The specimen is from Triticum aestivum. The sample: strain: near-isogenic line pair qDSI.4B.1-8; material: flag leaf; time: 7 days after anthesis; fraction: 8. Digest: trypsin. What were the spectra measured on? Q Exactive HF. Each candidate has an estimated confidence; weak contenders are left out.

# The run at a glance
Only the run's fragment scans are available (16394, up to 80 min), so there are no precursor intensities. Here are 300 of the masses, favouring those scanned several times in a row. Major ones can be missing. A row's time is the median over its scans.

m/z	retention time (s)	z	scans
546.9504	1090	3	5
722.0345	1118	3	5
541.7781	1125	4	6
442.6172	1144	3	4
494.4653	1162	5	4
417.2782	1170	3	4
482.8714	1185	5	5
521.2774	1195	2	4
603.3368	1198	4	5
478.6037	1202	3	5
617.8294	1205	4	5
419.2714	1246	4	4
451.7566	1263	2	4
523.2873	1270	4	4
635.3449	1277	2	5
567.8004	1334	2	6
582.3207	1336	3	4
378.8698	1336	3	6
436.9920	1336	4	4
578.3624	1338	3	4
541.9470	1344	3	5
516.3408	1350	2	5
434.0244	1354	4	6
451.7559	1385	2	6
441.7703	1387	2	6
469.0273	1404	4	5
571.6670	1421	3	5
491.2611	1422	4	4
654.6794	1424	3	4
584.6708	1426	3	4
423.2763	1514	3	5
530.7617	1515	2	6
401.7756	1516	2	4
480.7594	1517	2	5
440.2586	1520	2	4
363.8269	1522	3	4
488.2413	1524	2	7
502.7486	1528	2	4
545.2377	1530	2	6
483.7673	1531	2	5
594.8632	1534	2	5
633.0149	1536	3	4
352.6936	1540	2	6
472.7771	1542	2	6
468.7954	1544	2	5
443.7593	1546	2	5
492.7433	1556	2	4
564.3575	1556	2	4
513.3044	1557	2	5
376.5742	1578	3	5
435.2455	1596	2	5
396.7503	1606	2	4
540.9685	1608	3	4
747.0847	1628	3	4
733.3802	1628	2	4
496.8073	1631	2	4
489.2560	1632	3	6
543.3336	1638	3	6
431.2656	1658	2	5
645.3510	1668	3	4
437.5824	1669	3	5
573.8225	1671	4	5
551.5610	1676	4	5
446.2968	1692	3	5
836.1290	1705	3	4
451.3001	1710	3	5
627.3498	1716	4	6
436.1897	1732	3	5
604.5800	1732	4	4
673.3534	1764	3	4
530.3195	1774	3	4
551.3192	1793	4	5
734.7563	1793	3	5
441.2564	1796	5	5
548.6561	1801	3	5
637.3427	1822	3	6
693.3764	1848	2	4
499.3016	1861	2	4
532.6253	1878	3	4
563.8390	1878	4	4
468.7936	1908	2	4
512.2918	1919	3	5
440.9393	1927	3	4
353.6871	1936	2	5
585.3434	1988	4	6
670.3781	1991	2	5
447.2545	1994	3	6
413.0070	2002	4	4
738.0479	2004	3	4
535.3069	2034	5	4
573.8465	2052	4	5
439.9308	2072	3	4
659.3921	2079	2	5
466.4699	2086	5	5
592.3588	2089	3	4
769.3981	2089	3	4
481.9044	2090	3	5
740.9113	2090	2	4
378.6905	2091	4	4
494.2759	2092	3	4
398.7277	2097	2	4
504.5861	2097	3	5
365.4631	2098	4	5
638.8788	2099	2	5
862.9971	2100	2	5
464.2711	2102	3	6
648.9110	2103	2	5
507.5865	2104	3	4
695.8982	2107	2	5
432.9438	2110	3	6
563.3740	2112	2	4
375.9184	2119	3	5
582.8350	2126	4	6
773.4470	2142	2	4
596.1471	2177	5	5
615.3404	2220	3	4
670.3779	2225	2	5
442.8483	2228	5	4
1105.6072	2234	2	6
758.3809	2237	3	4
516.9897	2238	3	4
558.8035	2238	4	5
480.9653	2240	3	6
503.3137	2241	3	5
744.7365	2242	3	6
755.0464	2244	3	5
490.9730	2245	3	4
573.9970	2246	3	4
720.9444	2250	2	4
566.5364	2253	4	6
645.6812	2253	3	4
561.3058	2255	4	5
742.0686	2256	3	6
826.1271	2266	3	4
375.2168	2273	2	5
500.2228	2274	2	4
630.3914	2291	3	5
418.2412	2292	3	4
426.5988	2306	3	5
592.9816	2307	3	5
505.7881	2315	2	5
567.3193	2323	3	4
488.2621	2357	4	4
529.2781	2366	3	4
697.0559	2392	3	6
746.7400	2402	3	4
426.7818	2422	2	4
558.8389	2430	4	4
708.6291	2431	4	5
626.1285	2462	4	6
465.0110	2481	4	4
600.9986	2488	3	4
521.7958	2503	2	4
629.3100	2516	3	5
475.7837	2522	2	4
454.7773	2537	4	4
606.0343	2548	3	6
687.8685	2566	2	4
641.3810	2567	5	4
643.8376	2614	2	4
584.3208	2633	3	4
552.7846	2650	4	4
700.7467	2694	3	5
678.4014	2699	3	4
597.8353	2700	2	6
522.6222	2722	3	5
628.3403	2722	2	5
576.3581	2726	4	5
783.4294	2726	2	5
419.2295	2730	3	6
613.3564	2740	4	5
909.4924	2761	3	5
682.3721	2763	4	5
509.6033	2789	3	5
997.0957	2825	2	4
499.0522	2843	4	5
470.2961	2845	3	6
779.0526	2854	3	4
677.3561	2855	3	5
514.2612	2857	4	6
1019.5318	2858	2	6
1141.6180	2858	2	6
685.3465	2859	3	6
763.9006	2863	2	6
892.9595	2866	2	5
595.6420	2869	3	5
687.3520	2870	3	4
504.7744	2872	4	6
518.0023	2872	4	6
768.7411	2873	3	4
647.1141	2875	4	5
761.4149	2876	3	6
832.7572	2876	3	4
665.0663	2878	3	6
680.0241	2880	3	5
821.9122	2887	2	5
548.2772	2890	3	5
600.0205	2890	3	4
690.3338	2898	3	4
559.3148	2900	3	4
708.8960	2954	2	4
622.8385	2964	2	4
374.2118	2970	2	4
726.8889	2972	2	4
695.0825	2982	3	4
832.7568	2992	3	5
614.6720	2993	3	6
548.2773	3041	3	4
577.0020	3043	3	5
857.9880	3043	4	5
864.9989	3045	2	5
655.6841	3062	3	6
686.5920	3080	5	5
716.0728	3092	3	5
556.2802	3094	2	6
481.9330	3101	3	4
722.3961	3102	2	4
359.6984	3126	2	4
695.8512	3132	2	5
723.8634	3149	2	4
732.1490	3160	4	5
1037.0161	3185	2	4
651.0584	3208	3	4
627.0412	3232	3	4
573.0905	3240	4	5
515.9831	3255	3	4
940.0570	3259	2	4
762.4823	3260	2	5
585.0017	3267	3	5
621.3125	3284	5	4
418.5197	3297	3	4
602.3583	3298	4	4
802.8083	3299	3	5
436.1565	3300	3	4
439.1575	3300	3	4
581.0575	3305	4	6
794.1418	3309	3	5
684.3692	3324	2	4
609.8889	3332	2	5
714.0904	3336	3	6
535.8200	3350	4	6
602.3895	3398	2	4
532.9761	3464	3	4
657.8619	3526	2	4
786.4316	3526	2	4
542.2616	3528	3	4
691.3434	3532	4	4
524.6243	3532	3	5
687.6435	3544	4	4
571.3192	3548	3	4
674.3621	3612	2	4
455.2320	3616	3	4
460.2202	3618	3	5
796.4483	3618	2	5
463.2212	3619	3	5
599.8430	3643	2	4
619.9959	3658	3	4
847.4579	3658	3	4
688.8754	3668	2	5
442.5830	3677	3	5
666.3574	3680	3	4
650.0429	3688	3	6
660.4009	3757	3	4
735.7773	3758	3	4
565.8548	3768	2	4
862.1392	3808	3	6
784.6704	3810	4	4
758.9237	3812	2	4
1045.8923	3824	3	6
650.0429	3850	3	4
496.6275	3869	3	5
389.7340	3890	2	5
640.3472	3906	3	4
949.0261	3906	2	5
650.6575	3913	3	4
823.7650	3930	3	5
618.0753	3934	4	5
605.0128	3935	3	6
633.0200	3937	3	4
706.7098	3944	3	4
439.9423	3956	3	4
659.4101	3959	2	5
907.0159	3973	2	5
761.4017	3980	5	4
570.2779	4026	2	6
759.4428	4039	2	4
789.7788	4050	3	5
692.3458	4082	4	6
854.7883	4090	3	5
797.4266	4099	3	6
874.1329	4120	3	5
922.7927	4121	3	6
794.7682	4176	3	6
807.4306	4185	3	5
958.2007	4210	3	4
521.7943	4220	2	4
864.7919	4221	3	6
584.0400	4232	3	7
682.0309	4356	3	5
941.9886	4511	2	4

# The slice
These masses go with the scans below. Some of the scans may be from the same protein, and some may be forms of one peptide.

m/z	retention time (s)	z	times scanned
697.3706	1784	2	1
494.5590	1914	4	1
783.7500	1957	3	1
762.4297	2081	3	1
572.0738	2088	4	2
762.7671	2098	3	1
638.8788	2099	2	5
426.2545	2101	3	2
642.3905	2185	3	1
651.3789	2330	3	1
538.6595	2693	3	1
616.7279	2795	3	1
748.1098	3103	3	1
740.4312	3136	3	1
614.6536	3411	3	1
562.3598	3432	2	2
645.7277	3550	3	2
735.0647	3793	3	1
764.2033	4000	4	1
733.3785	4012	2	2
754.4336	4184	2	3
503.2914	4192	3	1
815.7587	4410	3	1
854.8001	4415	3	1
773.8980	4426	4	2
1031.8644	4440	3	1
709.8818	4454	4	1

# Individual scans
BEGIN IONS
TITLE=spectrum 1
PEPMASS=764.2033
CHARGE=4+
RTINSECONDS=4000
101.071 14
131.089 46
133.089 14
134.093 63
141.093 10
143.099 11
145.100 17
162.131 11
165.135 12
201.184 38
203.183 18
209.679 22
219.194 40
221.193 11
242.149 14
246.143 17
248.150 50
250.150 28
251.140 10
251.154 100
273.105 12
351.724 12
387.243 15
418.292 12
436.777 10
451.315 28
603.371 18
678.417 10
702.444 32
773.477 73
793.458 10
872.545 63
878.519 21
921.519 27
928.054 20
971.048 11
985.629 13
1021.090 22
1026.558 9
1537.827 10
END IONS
Candidates:
  [+304.2054]-LAGGVAVIQVGAQTETELK[+304.2054]EK[+304.2054] (confident, 99%)
Labelled peaks: imm Q = 101.071, b1 = 418.292, y1 = 451.315, b4 = 603.371, y6++ = 678.417, b5 = 702.444, b6 = 773.477, y8++ = 793.458, b7 = 872.545, y11++ = 921.519, y12++ = 971.048, b8 = 985.629

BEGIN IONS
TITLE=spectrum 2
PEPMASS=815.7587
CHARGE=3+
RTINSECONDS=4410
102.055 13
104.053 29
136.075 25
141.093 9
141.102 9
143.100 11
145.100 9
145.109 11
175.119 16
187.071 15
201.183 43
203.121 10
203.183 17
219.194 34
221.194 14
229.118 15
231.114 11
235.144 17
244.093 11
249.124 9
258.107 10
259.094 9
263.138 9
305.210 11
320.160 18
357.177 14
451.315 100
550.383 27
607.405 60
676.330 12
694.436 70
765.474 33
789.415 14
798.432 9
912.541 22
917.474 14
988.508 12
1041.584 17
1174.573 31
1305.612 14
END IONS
Candidates:
  VYGLNEIQAGEMVEFASGVK[+304.2054] (confident, 99%)
Labelled peaks: imm E = 102.055, imm M = 104.053, imm Y = 136.075, internal GE = 187.071, internal MV-CO = 203.121, internal VE = 229.118, internal MV = 231.114, a2 = 235.144, internal NE = 244.093, internal AGE = 258.107, b2 = 263.138, intact tag = 305.210, b3 = 320.160, internal LNE = 357.177, y1 = 451.315, y2 = 550.383, y3 = 607.405, b6 = 676.330, y4 = 694.436, y5 = 765.474, b7 = 789.415, y6 = 912.541, b8 = 917.474, b9 = 988.508, y7 = 1041.584, b11 = 1174.573, b12 = 1305.612

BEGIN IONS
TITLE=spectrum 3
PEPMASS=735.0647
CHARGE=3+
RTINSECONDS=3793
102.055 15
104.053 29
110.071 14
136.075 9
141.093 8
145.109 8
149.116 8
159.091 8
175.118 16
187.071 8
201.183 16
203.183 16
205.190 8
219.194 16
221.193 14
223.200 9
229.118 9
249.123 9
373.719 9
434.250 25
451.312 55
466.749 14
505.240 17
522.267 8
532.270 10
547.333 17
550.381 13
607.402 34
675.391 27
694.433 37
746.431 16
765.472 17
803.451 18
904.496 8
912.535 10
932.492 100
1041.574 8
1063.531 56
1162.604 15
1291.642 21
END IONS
Against scan 2, this peptide measures about 242.08 Da lighter. Shared peaks include scan 2's y1, y2, y3, y4, y5, y6 and y7. Moved by the same mass: that scan's b6 to 434.250 (b1 here), b7 to 547.333 (b2 here), b8 to 675.391 (b3 here), b9 to 746.431 (b4 here), b11 to 932.492 (b6 here).
Candidates:
  [+304.2054]-EIQAGEMVEFASGVK[+304.2054] (confident, 99%)
Labelled peaks: imm E = 102.055, imm M = 104.053, internal GE = 187.071, internal VE = 229.118, b1 = 434.250, y1 = 451.312, b2 = 547.333, y2 = 550.381, y3 = 607.402, b3 = 675.391, y4 = 694.433, b4 = 746.431, y5 = 765.472, b5 = 803.451, a6 = 904.496, y6 = 912.535, b6 = 932.492, y7 = 1041.574, b7 = 1063.531, b8 = 1162.604, b9 = 1291.642

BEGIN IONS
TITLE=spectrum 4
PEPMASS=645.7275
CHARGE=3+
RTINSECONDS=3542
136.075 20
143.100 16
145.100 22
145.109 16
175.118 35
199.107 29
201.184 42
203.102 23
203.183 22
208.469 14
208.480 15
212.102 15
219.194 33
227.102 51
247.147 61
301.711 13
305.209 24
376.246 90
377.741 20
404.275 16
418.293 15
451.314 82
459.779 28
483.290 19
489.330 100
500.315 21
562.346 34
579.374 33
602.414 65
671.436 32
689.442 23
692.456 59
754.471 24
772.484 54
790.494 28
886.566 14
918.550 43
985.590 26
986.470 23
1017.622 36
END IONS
Candidates:
  [+304.2054]-AILSTINPELQK[+304.2054] (confident, 99%)
Labelled peaks: internal PE-CO = 199.107, internal NP = 212.102, internal PE = 227.102, intact tag = 305.209, b1 = 376.246, y1 = 451.314, y5++ = 459.779, b2 = 489.330, y2-NH3 = 562.346, y2 = 579.374, b3 = 602.414, b4-H2O = 671.436, b4 = 689.442, y3 = 692.456, b5-H2O = 772.484, b5 = 790.494, y5 = 918.550, b7 = 1017.622

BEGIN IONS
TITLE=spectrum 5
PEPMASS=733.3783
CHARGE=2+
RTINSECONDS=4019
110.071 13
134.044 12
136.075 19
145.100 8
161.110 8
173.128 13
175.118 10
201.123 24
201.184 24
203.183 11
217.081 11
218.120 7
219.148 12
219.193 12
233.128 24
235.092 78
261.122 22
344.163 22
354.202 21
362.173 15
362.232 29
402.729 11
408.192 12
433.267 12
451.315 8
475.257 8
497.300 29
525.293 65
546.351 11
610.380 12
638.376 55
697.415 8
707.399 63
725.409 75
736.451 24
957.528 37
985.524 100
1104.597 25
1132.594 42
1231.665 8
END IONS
Candidates:
  [+304.2054]-GYISPYFVTD (confident, 99%)
Labelled peaks: y1 = 134.044, imm Y = 136.075, internal IS-CO = 173.128, internal IS = 201.123, y2-H2O = 217.081, internal PY-CO = 233.128, y2 = 235.092, internal PY = 261.122, b1 = 362.232, internal PYF = 408.192, a2 = 497.300, b2 = 525.293, a3 = 610.380, b3 = 638.376, a4 = 697.415, b4-H2O = 707.399, b4 = 725.409, a6 = 957.528, b6 = 985.524, a7 = 1104.597, b7 = 1132.594, b8 = 1231.665

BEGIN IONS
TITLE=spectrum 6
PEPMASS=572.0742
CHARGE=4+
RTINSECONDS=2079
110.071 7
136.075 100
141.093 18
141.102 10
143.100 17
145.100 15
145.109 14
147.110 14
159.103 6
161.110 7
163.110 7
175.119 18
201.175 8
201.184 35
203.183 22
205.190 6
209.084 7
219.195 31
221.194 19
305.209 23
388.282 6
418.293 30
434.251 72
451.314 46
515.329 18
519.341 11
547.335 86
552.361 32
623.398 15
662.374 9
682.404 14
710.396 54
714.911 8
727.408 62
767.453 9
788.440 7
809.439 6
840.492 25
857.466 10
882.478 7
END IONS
Candidates:
  [+304.2054]-ELYFNK[+304.2054]DGSATK[+304.2054] (confident, 99%)
Labelled peaks: imm Y = 136.075, intact tag = 305.209, b1 = 434.251, y1 = 451.314, a2 = 519.341, b2 = 547.335, y2 = 552.361, y3 = 623.398, internal NK[+304.2054]D = 662.374, a3 = 682.404, b3 = 710.396, y8++ = 714.911, y5 = 767.453, internal FNK[+304.2054]D = 809.439, b4 = 857.466, y6 = 882.478

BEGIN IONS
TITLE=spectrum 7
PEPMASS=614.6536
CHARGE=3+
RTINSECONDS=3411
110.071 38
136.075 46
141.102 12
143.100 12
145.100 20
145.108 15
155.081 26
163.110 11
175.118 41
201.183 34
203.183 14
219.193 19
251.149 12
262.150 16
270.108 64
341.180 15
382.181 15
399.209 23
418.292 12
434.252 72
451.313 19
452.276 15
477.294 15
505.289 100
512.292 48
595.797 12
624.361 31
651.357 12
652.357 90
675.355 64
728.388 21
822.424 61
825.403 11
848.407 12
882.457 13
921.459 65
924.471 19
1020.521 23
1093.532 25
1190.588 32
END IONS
Candidates:
  [+304.2054]-EAFPGDVFYLHSR (confident, 99%)
Labelled peaks: imm H = 110.071, imm Y = 136.075, internal PG = 155.081, y1 = 175.118, internal LH = 251.149, y2 = 262.150, internal PGD = 270.108, y3-NH3 = 382.181, y3 = 399.209, b1 = 434.252, a2 = 477.294, b2 = 505.289, y4 = 512.292, y10++ = 595.797, a3 = 624.361, b3 = 652.357, y5 = 675.355, y6 = 822.424, b12-H2O++ = 825.403, b6 = 921.459, b7 = 1020.521, y9 = 1093.532, y10 = 1190.588

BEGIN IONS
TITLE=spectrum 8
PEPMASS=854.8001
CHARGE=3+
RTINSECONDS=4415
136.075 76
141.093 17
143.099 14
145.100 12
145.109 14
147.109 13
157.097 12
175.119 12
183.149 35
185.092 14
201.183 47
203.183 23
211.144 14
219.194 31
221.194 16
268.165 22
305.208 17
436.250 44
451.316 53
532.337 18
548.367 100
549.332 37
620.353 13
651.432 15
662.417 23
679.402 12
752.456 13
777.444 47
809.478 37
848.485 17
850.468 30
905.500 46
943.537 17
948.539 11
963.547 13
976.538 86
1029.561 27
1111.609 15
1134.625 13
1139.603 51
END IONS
Candidates:
  [+304.2054]-MIIDAGAYPSPLGYGGFPK[+304.2054] (confident, 99%)
Labelled peaks: imm Y = 136.075, internal PS-CO = 157.097, internal PL-CO = 183.149, internal PS = 185.092, internal PL = 211.144, internal PLG = 268.165, b1 = 436.250, y1 = 451.316, y2 = 548.367, b2 = 549.332, y9++ = 620.353, b3 = 662.417, y4 = 752.456, b4 = 777.444, y5 = 809.478, b5 = 848.485, b6 = 905.500, a7 = 948.539, b7 = 976.538, y7 = 1029.561, a8 = 1111.609, b8 = 1139.603

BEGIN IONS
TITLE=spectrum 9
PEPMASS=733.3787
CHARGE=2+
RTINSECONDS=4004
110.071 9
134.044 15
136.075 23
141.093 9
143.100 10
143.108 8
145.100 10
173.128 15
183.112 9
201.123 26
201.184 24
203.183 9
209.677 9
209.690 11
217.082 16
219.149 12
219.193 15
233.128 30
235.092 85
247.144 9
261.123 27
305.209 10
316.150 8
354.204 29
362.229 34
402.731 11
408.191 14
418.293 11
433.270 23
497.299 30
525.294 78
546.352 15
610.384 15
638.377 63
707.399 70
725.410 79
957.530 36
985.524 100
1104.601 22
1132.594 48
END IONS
Same precursor as scan 5 and at about the same time. The peaks in common include that scan's b1, b2, b3, b4, b6, b7, y1 and y2.
Candidates:
  [+304.2054]-GYISPYFVTD (confident, 99%)
Labelled peaks: y1 = 134.044, imm Y = 136.075, internal IS-CO = 173.128, internal IS-H2O = 183.112, internal IS = 201.123, y2-H2O = 217.082, internal FV-CO = 219.149, internal PY-CO = 233.128, y2 = 235.092, internal FV = 247.144, internal PY = 261.123, intact tag = 305.209, y3-H2O = 316.150, b1 = 362.229, internal PYF = 408.191, a2 = 497.299, b2 = 525.294, a3 = 610.384, b3 = 638.377, b4-H2O = 707.399, b4 = 725.410, a6 = 957.530, b6 = 985.524, a7 = 1104.601, b7 = 1132.594

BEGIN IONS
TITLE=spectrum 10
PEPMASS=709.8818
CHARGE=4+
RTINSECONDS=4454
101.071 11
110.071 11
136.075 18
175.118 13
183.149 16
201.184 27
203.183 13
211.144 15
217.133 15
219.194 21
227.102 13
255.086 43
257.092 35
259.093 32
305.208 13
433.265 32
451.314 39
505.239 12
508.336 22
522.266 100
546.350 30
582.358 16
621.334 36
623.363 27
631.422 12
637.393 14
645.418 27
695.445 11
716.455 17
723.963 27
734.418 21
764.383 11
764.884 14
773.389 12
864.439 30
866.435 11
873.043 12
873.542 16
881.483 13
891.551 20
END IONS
Candidates:
  [+304.2054]-EC[+45.9877]VALLVDHGASVTLQNLDGK[+304.2054] (fairly confident, 90%)
Labelled peaks: imm Q = 101.071, imm H = 110.071, intact tag = 305.208, y1 = 451.314, y2 = 508.336, y3 = 623.363, b12-H2O++ = 764.383, b12-H2O++ isotope = 764.884, b12++ = 773.389, b14-H2O++ = 864.439, b5 = 866.435

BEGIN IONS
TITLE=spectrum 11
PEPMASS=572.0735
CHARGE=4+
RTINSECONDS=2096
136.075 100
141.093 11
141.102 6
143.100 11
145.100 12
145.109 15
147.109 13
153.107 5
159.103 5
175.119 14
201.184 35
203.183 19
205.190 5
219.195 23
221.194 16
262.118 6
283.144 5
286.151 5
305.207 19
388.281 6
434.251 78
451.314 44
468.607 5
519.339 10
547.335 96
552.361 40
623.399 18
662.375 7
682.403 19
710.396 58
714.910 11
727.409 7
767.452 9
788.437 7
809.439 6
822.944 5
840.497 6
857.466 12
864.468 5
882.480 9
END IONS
The same precursor as scan 6 and at about the same time. Recurring here: scan 6's b3, b4, y1, y2, y3, y5, y6 and y8++.
Candidates:
  [+304.2054]-ELYFNK[+304.2054]DGSATK[+304.2054] (fairly confident, 90%)
Labelled peaks: imm Y = 136.075, internal FN = 262.118, b1 = 434.251, y1 = 451.314, a2 = 519.339, b2 = 547.335, y2 = 552.361, y3 = 623.399, internal NK[+304.2054]D = 662.375, a3 = 682.403, b3 = 710.396, y8++ = 714.910, y5 = 767.452, b8++ = 788.437, internal FNK[+304.2054]D = 809.439, b9-H2O++ = 822.944, b4 = 857.466, y6-H2O = 864.468, y6 = 882.480

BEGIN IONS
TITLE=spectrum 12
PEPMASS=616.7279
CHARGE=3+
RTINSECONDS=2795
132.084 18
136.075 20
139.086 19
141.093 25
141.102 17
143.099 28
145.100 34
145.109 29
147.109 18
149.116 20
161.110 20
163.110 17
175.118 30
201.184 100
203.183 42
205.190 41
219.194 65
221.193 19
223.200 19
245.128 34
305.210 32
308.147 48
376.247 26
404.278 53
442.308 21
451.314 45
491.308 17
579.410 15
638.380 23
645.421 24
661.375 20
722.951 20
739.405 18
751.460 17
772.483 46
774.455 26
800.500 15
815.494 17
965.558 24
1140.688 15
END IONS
Candidates:
  [+304.2054]-VSFLVDK[+304.2054]K[+304.2054] (confident, 99%)
Labelled peaks: intact tag = 305.210, b1 = 404.278, y2++ = 442.308, y1 = 451.314, b2 = 491.308, b3 = 638.380, y7++ = 722.951, b4 = 751.460, b6 = 965.558

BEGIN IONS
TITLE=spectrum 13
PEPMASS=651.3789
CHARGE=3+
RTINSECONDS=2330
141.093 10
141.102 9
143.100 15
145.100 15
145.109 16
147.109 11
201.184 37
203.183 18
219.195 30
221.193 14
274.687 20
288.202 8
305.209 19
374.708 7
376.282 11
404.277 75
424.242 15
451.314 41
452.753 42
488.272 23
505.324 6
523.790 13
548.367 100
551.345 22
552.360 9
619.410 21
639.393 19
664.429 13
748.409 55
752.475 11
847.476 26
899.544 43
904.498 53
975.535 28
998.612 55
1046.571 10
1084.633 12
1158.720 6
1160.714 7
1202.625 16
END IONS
Candidates:
  [+304.2054]-VTGGEVGAASSLAPK[+304.2054] (confident, 99%)
Labelled peaks: y2++ = 274.687, intact tag = 305.209, a1 = 376.282, b1 = 404.277, y1 = 451.314, b2 = 505.324, y2 = 548.367, y3 = 619.410, b5 = 748.409, b6 = 847.476, b7 = 904.498, b8 = 975.535, b9 = 1046.571, b11-H2O = 1202.625

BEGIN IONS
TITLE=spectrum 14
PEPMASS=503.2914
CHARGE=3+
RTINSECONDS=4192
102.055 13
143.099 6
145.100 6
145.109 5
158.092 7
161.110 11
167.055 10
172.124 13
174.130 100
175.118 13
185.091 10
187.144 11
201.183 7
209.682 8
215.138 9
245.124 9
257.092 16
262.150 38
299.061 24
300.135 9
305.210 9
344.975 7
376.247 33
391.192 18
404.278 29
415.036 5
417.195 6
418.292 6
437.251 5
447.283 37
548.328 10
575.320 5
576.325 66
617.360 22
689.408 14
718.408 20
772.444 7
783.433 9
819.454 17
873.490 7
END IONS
Candidates:
  [+304.2054]-AAELTTLLESR (confident, 99%)
Labelled peaks: imm E = 102.055, y1-NH3 = 158.092, y1 = 175.118, internal LT-CO = 187.144, internal LT = 215.138, y2-NH3 = 245.124, y2 = 262.150, intact tag = 305.210, b1 = 376.247, y3 = 391.192, b2 = 447.283, a3 = 548.328, b3 = 576.325, y5 = 617.360, b4 = 689.408, y6 = 718.408, b5-H2O = 772.444, y7 = 819.454, b6-H2O = 873.490

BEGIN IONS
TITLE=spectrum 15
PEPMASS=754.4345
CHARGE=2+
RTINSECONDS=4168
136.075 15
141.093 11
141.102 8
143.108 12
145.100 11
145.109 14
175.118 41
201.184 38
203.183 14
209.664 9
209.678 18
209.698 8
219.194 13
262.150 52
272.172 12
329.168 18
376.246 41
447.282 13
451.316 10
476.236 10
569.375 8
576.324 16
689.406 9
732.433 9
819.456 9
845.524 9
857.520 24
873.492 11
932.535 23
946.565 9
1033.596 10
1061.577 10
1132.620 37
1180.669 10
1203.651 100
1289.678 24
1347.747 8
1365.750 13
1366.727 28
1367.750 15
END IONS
The same neutral mass as scan 14, at another charge and at about the same time. Shared peaks include that scan's b1, b2, b3, b4, y1, y2 and y7.
Candidates:
  [+304.2054]-AAELTTLLESR (confident, 99%)
Labelled peaks: y1 = 175.118, y2 = 262.150, b1 = 376.246, b2 = 447.282, b3 = 576.324, b4 = 689.406, y7 = 819.456, b6-H2O = 873.492, y8 = 932.535, y9 = 1061.577, y10 = 1132.620

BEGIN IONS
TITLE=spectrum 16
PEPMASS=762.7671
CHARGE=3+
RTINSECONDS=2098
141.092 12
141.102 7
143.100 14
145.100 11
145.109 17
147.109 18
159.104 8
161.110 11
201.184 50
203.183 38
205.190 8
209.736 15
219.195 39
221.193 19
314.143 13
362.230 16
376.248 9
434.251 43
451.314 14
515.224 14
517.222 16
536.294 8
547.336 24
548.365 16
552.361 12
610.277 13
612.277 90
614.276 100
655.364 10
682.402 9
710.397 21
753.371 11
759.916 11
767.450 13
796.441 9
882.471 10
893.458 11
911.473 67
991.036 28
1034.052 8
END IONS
Candidates:
  [+304.2054]-ELYFNK[+304.2054]DGSATK[+304.2054] via the M+1 peak (confident, 99%)
Labelled peaks: b1 = 434.251, y1 = 451.314, b2 = 547.336, y2 = 552.361, a3 = 682.402, b3 = 710.397, b7++ = 759.916, y5 = 767.450, y6 = 882.471

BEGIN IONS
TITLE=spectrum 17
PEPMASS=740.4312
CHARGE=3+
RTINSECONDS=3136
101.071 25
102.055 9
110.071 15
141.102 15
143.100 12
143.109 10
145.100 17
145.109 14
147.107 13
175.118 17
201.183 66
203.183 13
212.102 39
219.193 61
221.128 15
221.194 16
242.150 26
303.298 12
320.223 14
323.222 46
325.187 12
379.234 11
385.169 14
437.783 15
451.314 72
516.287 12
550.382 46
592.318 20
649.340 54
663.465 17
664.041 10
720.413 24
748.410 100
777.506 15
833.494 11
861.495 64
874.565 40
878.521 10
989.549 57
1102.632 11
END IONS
Candidates:
  [+304.2054]-GTEGVIQIENPNLVK[+304.2054] (confident, 99%)
Labelled peaks: imm Q = 101.071, imm E = 102.055, internal NP = 212.102, internal IQ = 242.150, y5++ = 437.783, y1 = 451.314, y2 = 550.382, b3 = 592.318, b4 = 649.340, y3 = 663.465, a5 = 720.413, b5 = 748.410, y4 = 777.506, a6 = 833.494, b6 = 861.495, y5 = 874.565, b7 = 989.549, b8 = 1102.632

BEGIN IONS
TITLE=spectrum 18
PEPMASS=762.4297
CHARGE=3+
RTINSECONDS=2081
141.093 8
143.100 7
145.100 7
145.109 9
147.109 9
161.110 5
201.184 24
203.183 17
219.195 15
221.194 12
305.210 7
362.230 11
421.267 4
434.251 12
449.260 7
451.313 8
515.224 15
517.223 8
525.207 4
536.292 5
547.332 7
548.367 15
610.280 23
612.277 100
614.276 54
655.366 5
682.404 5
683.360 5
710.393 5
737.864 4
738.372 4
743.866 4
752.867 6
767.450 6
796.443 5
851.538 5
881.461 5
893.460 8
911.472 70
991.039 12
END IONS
The same neutral mass as scan 6, in a different charge state and at about the same time. Recurring here: scan 6's b1, b2, b3, y1 and y5.
Candidates:
  [+304.2054]-ELYFNK[+304.2054]DGSATK[+304.2054] (fairly confident, 90%)
Labelled peaks: intact tag = 305.210, b1 = 434.251, y1 = 451.313, b2 = 547.332, a3 = 682.404, b3 = 710.393, y5 = 767.450

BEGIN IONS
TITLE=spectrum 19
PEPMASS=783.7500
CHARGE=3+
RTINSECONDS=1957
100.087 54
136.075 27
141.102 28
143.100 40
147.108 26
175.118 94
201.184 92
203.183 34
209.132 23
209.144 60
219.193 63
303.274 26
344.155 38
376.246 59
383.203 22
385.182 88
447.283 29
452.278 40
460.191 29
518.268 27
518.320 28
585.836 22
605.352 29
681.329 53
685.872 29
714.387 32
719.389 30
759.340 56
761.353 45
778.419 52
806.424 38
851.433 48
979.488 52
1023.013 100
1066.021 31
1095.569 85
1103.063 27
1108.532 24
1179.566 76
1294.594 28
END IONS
Candidates:
  [+304.2054]-FGNK[+304.2054]DAEGAGIYGSQAR (confident, 99%)
Labelled peaks: imm Y = 136.075, y1 = 175.118, internal GSQA = 344.155, b1 = 452.278, y5 = 518.268, b5++ = 585.836, y6 = 681.329, b7++ = 685.872, b8++ = 714.387, b10++ = 778.419, y8 = 851.433, y10 = 979.488, y11 = 1108.532, y12 = 1179.566, y13 = 1294.594

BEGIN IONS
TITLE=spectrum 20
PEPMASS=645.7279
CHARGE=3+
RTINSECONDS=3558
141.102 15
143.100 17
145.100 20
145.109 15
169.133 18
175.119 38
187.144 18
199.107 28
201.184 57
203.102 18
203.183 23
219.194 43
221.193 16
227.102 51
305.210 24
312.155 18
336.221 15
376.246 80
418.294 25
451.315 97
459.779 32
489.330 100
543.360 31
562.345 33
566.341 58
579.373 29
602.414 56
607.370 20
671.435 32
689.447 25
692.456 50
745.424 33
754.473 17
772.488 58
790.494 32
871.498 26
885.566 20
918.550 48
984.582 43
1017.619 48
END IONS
Same precursor as scan 4 and at about the same time. Recurring here: scan 4's b4, b5, b7, y1, y2, y3, y5 and y5++.
Candidates:
  [+304.2054]-AILSTINPELQK[+304.2054] (confident, 99%)
Labelled peaks: internal PE-CO = 199.107, internal PE = 227.102, intact tag = 305.210, b1 = 376.246, y1 = 451.315, y5++ = 459.779, b2 = 489.330, y2-NH3 = 562.345, y2 = 579.373, b3 = 602.414, b4-H2O = 671.435, b4 = 689.447, y3 = 692.456, b5-H2O = 772.488, b5 = 790.494, b6-H2O = 885.566, y5 = 918.550, b7 = 1017.619

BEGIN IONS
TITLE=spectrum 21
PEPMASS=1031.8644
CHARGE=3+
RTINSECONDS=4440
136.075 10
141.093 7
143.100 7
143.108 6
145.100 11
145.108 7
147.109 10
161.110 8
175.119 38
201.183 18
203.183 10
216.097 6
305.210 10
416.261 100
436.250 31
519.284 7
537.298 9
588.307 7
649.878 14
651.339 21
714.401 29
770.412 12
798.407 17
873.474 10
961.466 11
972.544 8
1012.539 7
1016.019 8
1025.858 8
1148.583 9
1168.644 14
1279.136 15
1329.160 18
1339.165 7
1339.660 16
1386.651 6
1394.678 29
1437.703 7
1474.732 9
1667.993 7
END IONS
Candidates:
  [+304.2054]-MTNFYTNFQVDEIGRVVSVGDGIAR via the M+1 peak (confident, 99%)
Labelled peaks: imm Y = 136.075, y1 = 175.119, internal TN = 216.097, intact tag = 305.210, y4 = 416.261, b1 = 436.250, b2-H2O = 519.284, b2 = 537.298, y6 = 588.307, y13++ = 649.878, b3 = 651.339, y14++ = 714.401, a4 = 770.412, b4 = 798.407, y9 = 873.474, b5 = 961.466, y10 = 972.544, y19++ = 1016.019, parent-NH3+++ = 1025.858, y12-NH3 = 1168.644, y24++ = 1329.160, b21++ = 1339.165, b21++ isotope = 1339.660

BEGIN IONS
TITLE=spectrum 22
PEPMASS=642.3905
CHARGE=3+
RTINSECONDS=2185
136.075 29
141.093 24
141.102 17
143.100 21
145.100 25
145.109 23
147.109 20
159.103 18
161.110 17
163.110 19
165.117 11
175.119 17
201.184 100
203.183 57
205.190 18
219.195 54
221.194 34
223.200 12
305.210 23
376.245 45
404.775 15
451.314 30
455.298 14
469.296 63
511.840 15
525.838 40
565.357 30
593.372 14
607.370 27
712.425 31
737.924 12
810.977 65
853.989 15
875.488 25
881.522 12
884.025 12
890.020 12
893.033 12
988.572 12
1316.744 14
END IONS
Candidates:
  [+304.2054]-AK[+304.2054]ELYFNK[+304.2054] (confident, 99%)
Labelled peaks: imm Y = 136.075, intact tag = 305.210, b1 = 376.245, b2++ = 404.775, y1 = 451.314, b3++ = 469.296, b4++ = 525.838, y2 = 565.357, b5++ = 607.370, y3 = 712.425, b7++ = 737.924, y4 = 875.488, y5 = 988.572

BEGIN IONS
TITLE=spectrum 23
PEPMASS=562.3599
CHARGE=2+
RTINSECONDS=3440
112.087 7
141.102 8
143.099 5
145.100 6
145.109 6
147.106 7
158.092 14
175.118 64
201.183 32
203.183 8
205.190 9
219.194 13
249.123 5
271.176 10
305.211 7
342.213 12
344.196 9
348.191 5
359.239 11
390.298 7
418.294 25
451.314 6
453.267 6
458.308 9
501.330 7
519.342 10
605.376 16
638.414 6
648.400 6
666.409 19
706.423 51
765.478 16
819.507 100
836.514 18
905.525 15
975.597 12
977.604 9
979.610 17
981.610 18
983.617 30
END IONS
Candidates:
  [+304.2054]-LTFVALR (confident, 99%)
Labelled peaks: imm R-NH3 = 112.087, y1-NH3 = 158.092, y1 = 175.118, internal TF = 249.123, y2-NH3 = 271.176, intact tag = 305.211, y3-NH3 = 342.213, internal TFV = 348.191, y3 = 359.239, a1 = 390.298, b1 = 418.294, y4 = 458.308, b2-H2O = 501.330, b2 = 519.342, y5 = 605.376, a3 = 638.414, b3-H2O = 648.400, b3 = 666.409, y6 = 706.423, b4 = 765.478, b5 = 836.514

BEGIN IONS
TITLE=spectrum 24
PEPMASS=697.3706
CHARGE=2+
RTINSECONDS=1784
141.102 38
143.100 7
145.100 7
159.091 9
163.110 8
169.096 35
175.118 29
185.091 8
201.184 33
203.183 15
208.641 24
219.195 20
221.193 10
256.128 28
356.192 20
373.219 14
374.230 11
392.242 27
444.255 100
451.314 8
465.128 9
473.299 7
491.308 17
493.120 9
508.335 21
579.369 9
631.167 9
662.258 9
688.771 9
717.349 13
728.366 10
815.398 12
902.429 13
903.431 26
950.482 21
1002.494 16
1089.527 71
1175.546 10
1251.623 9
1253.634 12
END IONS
Candidates:
  [+304.2054]-SVWGTDAPTR (confident, 99%)
Labelled peaks: imm W = 159.091, y1 = 175.118, y3-NH3 = 356.192, y3 = 373.219, b1 = 392.242, y4 = 444.255, b2-H2O = 473.299, b2 = 491.308, y7 = 717.349, y8 = 903.431, b6 = 950.482, y9 = 1002.494

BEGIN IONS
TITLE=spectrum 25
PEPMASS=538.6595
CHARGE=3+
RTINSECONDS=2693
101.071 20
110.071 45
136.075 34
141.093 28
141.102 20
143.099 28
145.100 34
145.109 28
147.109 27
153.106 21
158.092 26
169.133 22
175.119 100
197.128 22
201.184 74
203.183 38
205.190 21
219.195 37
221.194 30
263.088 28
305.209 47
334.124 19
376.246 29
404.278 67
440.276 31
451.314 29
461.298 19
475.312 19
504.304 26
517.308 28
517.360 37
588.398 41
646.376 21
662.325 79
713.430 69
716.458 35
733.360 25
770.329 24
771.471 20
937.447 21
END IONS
Candidates:
  [+304.2054]-VIAAGANPVQITR (confident, 99%)
Labelled peaks: imm Q = 101.071, y1-NH3 = 158.092, y1 = 175.119, b1 = 404.278, y4 = 517.308, b2 = 517.360, b3 = 588.398, y6 = 713.430, b5 = 716.458

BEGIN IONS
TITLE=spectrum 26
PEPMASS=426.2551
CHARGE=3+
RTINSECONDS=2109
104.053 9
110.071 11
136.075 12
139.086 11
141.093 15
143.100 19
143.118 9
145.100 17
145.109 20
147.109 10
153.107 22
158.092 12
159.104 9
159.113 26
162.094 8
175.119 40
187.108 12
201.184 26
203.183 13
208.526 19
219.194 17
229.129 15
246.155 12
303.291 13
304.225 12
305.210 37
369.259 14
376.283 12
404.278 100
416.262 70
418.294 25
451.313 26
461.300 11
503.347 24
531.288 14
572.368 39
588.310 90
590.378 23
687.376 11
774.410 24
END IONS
Candidates:
  [+304.2054]-VVSVGDGIAR (confident, 99%)
Labelled peaks: y1-NH3 = 158.092, internal VS-CO = 159.113, y1 = 175.119, internal VS = 187.108, y2-NH3 = 229.129, y2 = 246.155, intact tag = 305.210, a1 = 376.283, b1 = 404.278, y4 = 416.262, b2 = 503.347, y5 = 531.288, b3-H2O = 572.368, y6 = 588.310, b3 = 590.378, y7 = 687.376, y8 = 774.410

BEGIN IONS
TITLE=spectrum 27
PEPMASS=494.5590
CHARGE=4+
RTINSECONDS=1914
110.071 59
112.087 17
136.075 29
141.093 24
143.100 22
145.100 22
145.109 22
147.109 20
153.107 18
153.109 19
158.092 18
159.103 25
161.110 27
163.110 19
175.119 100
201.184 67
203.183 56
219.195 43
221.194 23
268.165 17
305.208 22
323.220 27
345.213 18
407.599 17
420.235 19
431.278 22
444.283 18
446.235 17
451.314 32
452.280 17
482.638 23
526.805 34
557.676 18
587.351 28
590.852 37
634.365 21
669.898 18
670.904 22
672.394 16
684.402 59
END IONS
Candidates:
  [+304.2054]-RVEVK[+304.2054]APGIIER (confident, 98%)
Labelled peaks: imm R-NH3 = 112.087, y1-NH3 = 158.092, y1 = 175.119, internal PGI = 268.165, intact tag = 305.208, b3++ = 345.213, b5+++ = 407.599, b6+++ = 431.278, b8+++ = 482.638, y5 = 587.351, b3-NH3 = 672.394, y6 = 684.402

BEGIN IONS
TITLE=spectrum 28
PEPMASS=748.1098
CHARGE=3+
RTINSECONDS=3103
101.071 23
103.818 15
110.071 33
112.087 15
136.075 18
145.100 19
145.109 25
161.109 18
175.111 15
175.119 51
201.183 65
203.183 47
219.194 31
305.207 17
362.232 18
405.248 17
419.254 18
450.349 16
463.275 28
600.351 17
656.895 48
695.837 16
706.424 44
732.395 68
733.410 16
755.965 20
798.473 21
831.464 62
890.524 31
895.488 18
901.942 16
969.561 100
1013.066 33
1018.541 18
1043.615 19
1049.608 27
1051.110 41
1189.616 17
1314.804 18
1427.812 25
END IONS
Candidates:
  [+304.2054]-GTPVRPTSVLVVGATGTLGR (fairly confident, 90%)
Labelled peaks: imm R-NH3 = 112.087, y1 = 175.119, b1 = 362.232, b2 = 463.275, b9++ = 600.351, b10++ = 656.895, b11++ = 706.424, y8 = 732.395, b12++ = 755.965, b5-NH3 = 798.473, y9 = 831.464, y18++ = 890.524, y11 = 1043.615, y15 = 1427.812

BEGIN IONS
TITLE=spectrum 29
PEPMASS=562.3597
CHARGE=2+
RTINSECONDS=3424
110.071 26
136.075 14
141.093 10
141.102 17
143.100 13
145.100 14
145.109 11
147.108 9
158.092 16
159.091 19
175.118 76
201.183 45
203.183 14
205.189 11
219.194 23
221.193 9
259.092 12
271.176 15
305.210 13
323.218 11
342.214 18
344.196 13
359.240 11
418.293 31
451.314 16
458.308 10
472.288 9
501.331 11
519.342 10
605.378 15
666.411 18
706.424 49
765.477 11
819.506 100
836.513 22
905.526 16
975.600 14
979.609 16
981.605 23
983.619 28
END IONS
Same precursor as scan 23 and at about the same time. Shared peaks include scan 23's b3, b4, b5, y1, y3, y4, y5 and y6.
Candidates:
  [+304.2054]-LTFVALR (confident, 99%)
Labelled peaks: y1-NH3 = 158.092, y1 = 175.118, y2-NH3 = 271.176, intact tag = 305.210, y3-NH3 = 342.214, y3 = 359.240, b1 = 418.293, y4 = 458.308, b2-H2O = 501.331, b2 = 519.342, y5 = 605.378, b3 = 666.411, y6 = 706.424, b4 = 765.477, b5 = 836.513

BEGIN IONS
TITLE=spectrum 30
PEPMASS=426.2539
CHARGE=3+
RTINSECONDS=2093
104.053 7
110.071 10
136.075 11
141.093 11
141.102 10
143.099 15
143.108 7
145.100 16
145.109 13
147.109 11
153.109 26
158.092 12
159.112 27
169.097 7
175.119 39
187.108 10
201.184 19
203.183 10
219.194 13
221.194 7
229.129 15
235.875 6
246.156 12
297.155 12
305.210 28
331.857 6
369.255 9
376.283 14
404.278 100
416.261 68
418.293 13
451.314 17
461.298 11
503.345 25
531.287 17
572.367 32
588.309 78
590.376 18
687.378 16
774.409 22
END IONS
The same precursor as scan 26 and at about the same time. The peaks in common include that scan's b3, y1, y2, y4, y5, y6, y7 and y8.
Candidates:
  [+304.2054]-VVSVGDGIAR (confident, 99%)
Labelled peaks: y1-NH3 = 158.092, internal VS-CO = 159.112, internal VS-H2O = 169.097, y1 = 175.119, internal VS = 187.108, y2-NH3 = 229.129, y2 = 246.156, intact tag = 305.210, a1 = 376.283, b1 = 404.278, y4 = 416.261, b2 = 503.345, y5 = 531.287, b3-H2O = 572.367, y6 = 588.309, b3 = 590.376, y7 = 687.378, y8 = 774.409

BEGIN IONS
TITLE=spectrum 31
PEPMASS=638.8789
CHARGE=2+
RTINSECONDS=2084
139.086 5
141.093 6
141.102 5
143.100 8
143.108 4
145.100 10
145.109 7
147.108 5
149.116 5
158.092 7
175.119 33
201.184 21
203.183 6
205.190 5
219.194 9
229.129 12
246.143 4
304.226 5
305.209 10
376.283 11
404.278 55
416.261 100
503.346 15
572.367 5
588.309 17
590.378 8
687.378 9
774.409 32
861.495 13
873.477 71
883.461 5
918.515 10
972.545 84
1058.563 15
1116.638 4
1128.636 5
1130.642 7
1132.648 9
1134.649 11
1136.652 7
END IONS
Same neutral mass as scan 26, in a different charge state and at about the same time. The peaks in common include scan 26's b1, b2, b3, y1, y4, y6, y7 and y8.
Candidates:
  [+304.2054]-VVSVGDGIAR (confident, 99%)
Labelled peaks: y1-NH3 = 158.092, y1 = 175.119, y2-NH3 = 229.129, intact tag = 305.209, a1 = 376.283, b1 = 404.278, y4 = 416.261, b2 = 503.346, b3-H2O = 572.367, y6 = 588.309, b3 = 590.378, y7 = 687.378, y8 = 774.409, b6 = 861.495, y9 = 873.477, b7 = 918.515

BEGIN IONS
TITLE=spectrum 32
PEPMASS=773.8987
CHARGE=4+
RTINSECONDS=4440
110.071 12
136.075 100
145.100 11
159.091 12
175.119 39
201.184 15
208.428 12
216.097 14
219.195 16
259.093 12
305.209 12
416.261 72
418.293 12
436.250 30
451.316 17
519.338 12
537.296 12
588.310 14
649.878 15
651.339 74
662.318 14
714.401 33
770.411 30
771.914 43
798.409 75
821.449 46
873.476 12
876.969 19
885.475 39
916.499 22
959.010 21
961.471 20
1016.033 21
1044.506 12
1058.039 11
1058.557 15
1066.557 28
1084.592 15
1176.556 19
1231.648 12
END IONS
Against scan 26, this peptide measures about 1815.82 Da heavier. Shared peaks include scan 26's y1, y4 and y6.
Candidates:
  [+304.2054]-MTNFYTNFQVDEIGRVVSVGDGIAR (confident, 99%)
Labelled peaks: imm Y = 136.075, y1 = 175.119, internal TN = 216.097, intact tag = 305.209, y4 = 416.261, b1 = 436.250, b2 = 537.296, y6 = 588.310, y13++ = 649.878, b3 = 651.339, y14++ = 714.401, a4 = 770.411, y15++ = 771.914, b4 = 798.409, y16++ = 821.449, y9 = 873.476, y17-NH3++ = 876.969, y17++ = 885.475, y18++ = 959.010, b5 = 961.471, y19++ = 1016.033, b6-H2O = 1044.506, y20-NH3++ = 1058.039, y20++ = 1066.557, b7 = 1176.556

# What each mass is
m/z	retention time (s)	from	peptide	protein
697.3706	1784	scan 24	[+304.2054]-SVWGTDAPTR	Ycf39 (A0A3B6TRJ4)
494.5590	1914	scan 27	[+304.2054]-RVEVK[+304.2054]APGIIER	ATPA
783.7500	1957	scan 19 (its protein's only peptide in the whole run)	[+304.2054]-FGNK[+304.2054]DAEGAGIYGSQAR	Protein LHCP TRANSLOCATION DEFECT (A0A3B6DBD8) (rests on one peptide)
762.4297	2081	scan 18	[+304.2054]-ELYFNK[+304.2054]DGSATK[+304.2054]	RuBisCO large subunit-binding protein subunit beta, chloroplastic (A0A3B6TBW8)
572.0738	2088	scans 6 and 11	[+304.2054]-ELYFNK[+304.2054]DGSATK[+304.2054]	RuBisCO large subunit-binding protein subunit beta, chloroplastic (A0A3B6TBW8)
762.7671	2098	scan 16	[+304.2054]-ELYFNK[+304.2054]DGSATK[+304.2054] via the M+1 peak	RuBisCO large subunit-binding protein subunit beta, chloroplastic (A0A3B6TBW8)
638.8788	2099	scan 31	[+304.2054]-VVSVGDGIAR	ATPA
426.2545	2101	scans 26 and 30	[+304.2054]-VVSVGDGIAR	ATPA
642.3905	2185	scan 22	[+304.2054]-AK[+304.2054]ELYFNK[+304.2054]	RuBisCO large subunit-binding protein subunit beta, chloroplastic (A0A3B6TBW8)
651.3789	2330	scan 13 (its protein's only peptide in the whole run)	[+304.2054]-VTGGEVGAASSLAPK[+304.2054]	Uncharacterized protein (W5ASF3) (rests on one peptide)
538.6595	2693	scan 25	[+304.2054]-VIAAGANPVQITR	RuBisCO large subunit-binding protein subunit beta, chloroplastic (A0A3B6TBW8)
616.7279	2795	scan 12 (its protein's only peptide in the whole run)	[+304.2054]-VSFLVDK[+304.2054]K[+304.2054]	sucrose-phosphate phosphatase (A0A9R1KQS1) (rests on one peptide)
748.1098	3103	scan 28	[+304.2054]-GTPVRPTSVLVVGATGTLGR	Ycf39 (A0A3B6TRJ4)
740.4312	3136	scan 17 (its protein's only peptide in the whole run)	[+304.2054]-GTEGVIQIENPNLVK[+304.2054]	Casein kinase substrate phosphoprotein PP28 domain-containing protein (A0A341T5M7) (rests on one peptide)
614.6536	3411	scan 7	[+304.2054]-EAFPGDVFYLHSR	ATPA
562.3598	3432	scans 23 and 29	[+304.2054]-LTFVALR	Ycf39 (A0A3B6TRJ4)
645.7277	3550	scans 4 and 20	[+304.2054]-AILSTINPELQK[+304.2054]	ATPA
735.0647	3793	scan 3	[+304.2054]-EIQAGEMVEFASGVK[+304.2054]	ATPA
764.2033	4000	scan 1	[+304.2054]-LAGGVAVIQVGAQTETELK[+304.2054]EK[+304.2054]	RuBisCO large subunit-binding protein subunit beta, chloroplastic (A0A3B6TBW8)
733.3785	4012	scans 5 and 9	[+304.2054]-GYISPYFVTD	RuBisCO large subunit-binding protein subunit beta, chloroplastic (A0A3B6TBW8)
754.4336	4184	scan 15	[+304.2054]-AAELTTLLESR	ATPA
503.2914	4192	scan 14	[+304.2054]-AAELTTLLESR	ATPA
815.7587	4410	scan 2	VYGLNEIQAGEMVEFASGVK[+304.2054]	ATPA
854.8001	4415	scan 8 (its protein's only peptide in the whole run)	[+304.2054]-MIIDAGAYPSPLGYGGFPK[+304.2054]	Methionine aminopeptidase (A0A3B6NRM8) (rests on one peptide)
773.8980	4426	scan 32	[+304.2054]-MTNFYTNFQVDEIGRVVSVGDGIAR	ATPA
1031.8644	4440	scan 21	[+304.2054]-MTNFYTNFQVDEIGRVVSVGDGIAR via the M+1 peak	ATPA
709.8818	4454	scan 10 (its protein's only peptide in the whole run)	[+304.2054]-EC[+45.9877]VALLVDHGASVTLQNLDGK[+304.2054]	STI1/HOP DP domain-containing protein (A0A9R1GCR5) (rests on one peptide)

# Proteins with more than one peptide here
- Scans 1, 5, 6, 9, 11, 16, 18, 22 and 25: 5 peptides of RuBisCO large subunit-binding protein subunit beta, chloroplastic (LOC123088383, A0A3B6TBW8). These scans cover residues 85-98, 190-202, 281-290 and 455-475 of its 629 residues.
- Scans 2, 3, 4, 7, 14, 15, 20, 21, 26, 27, 30, 31 and 32: 8 peptides of ATP synthase subunit alpha, mitochondrial (ATPA, P12862). These scans cover residues 7-62, 130-141, 295-307 and 470-481 of its 509 residues.
- Scans 23, 24, 28 and 29: 3 peptides of Ycf39 (LOC123165992, A0A3B6TRJ4). These scans cover residues 107-126, 275-284 and 296-302 of its 428 residues.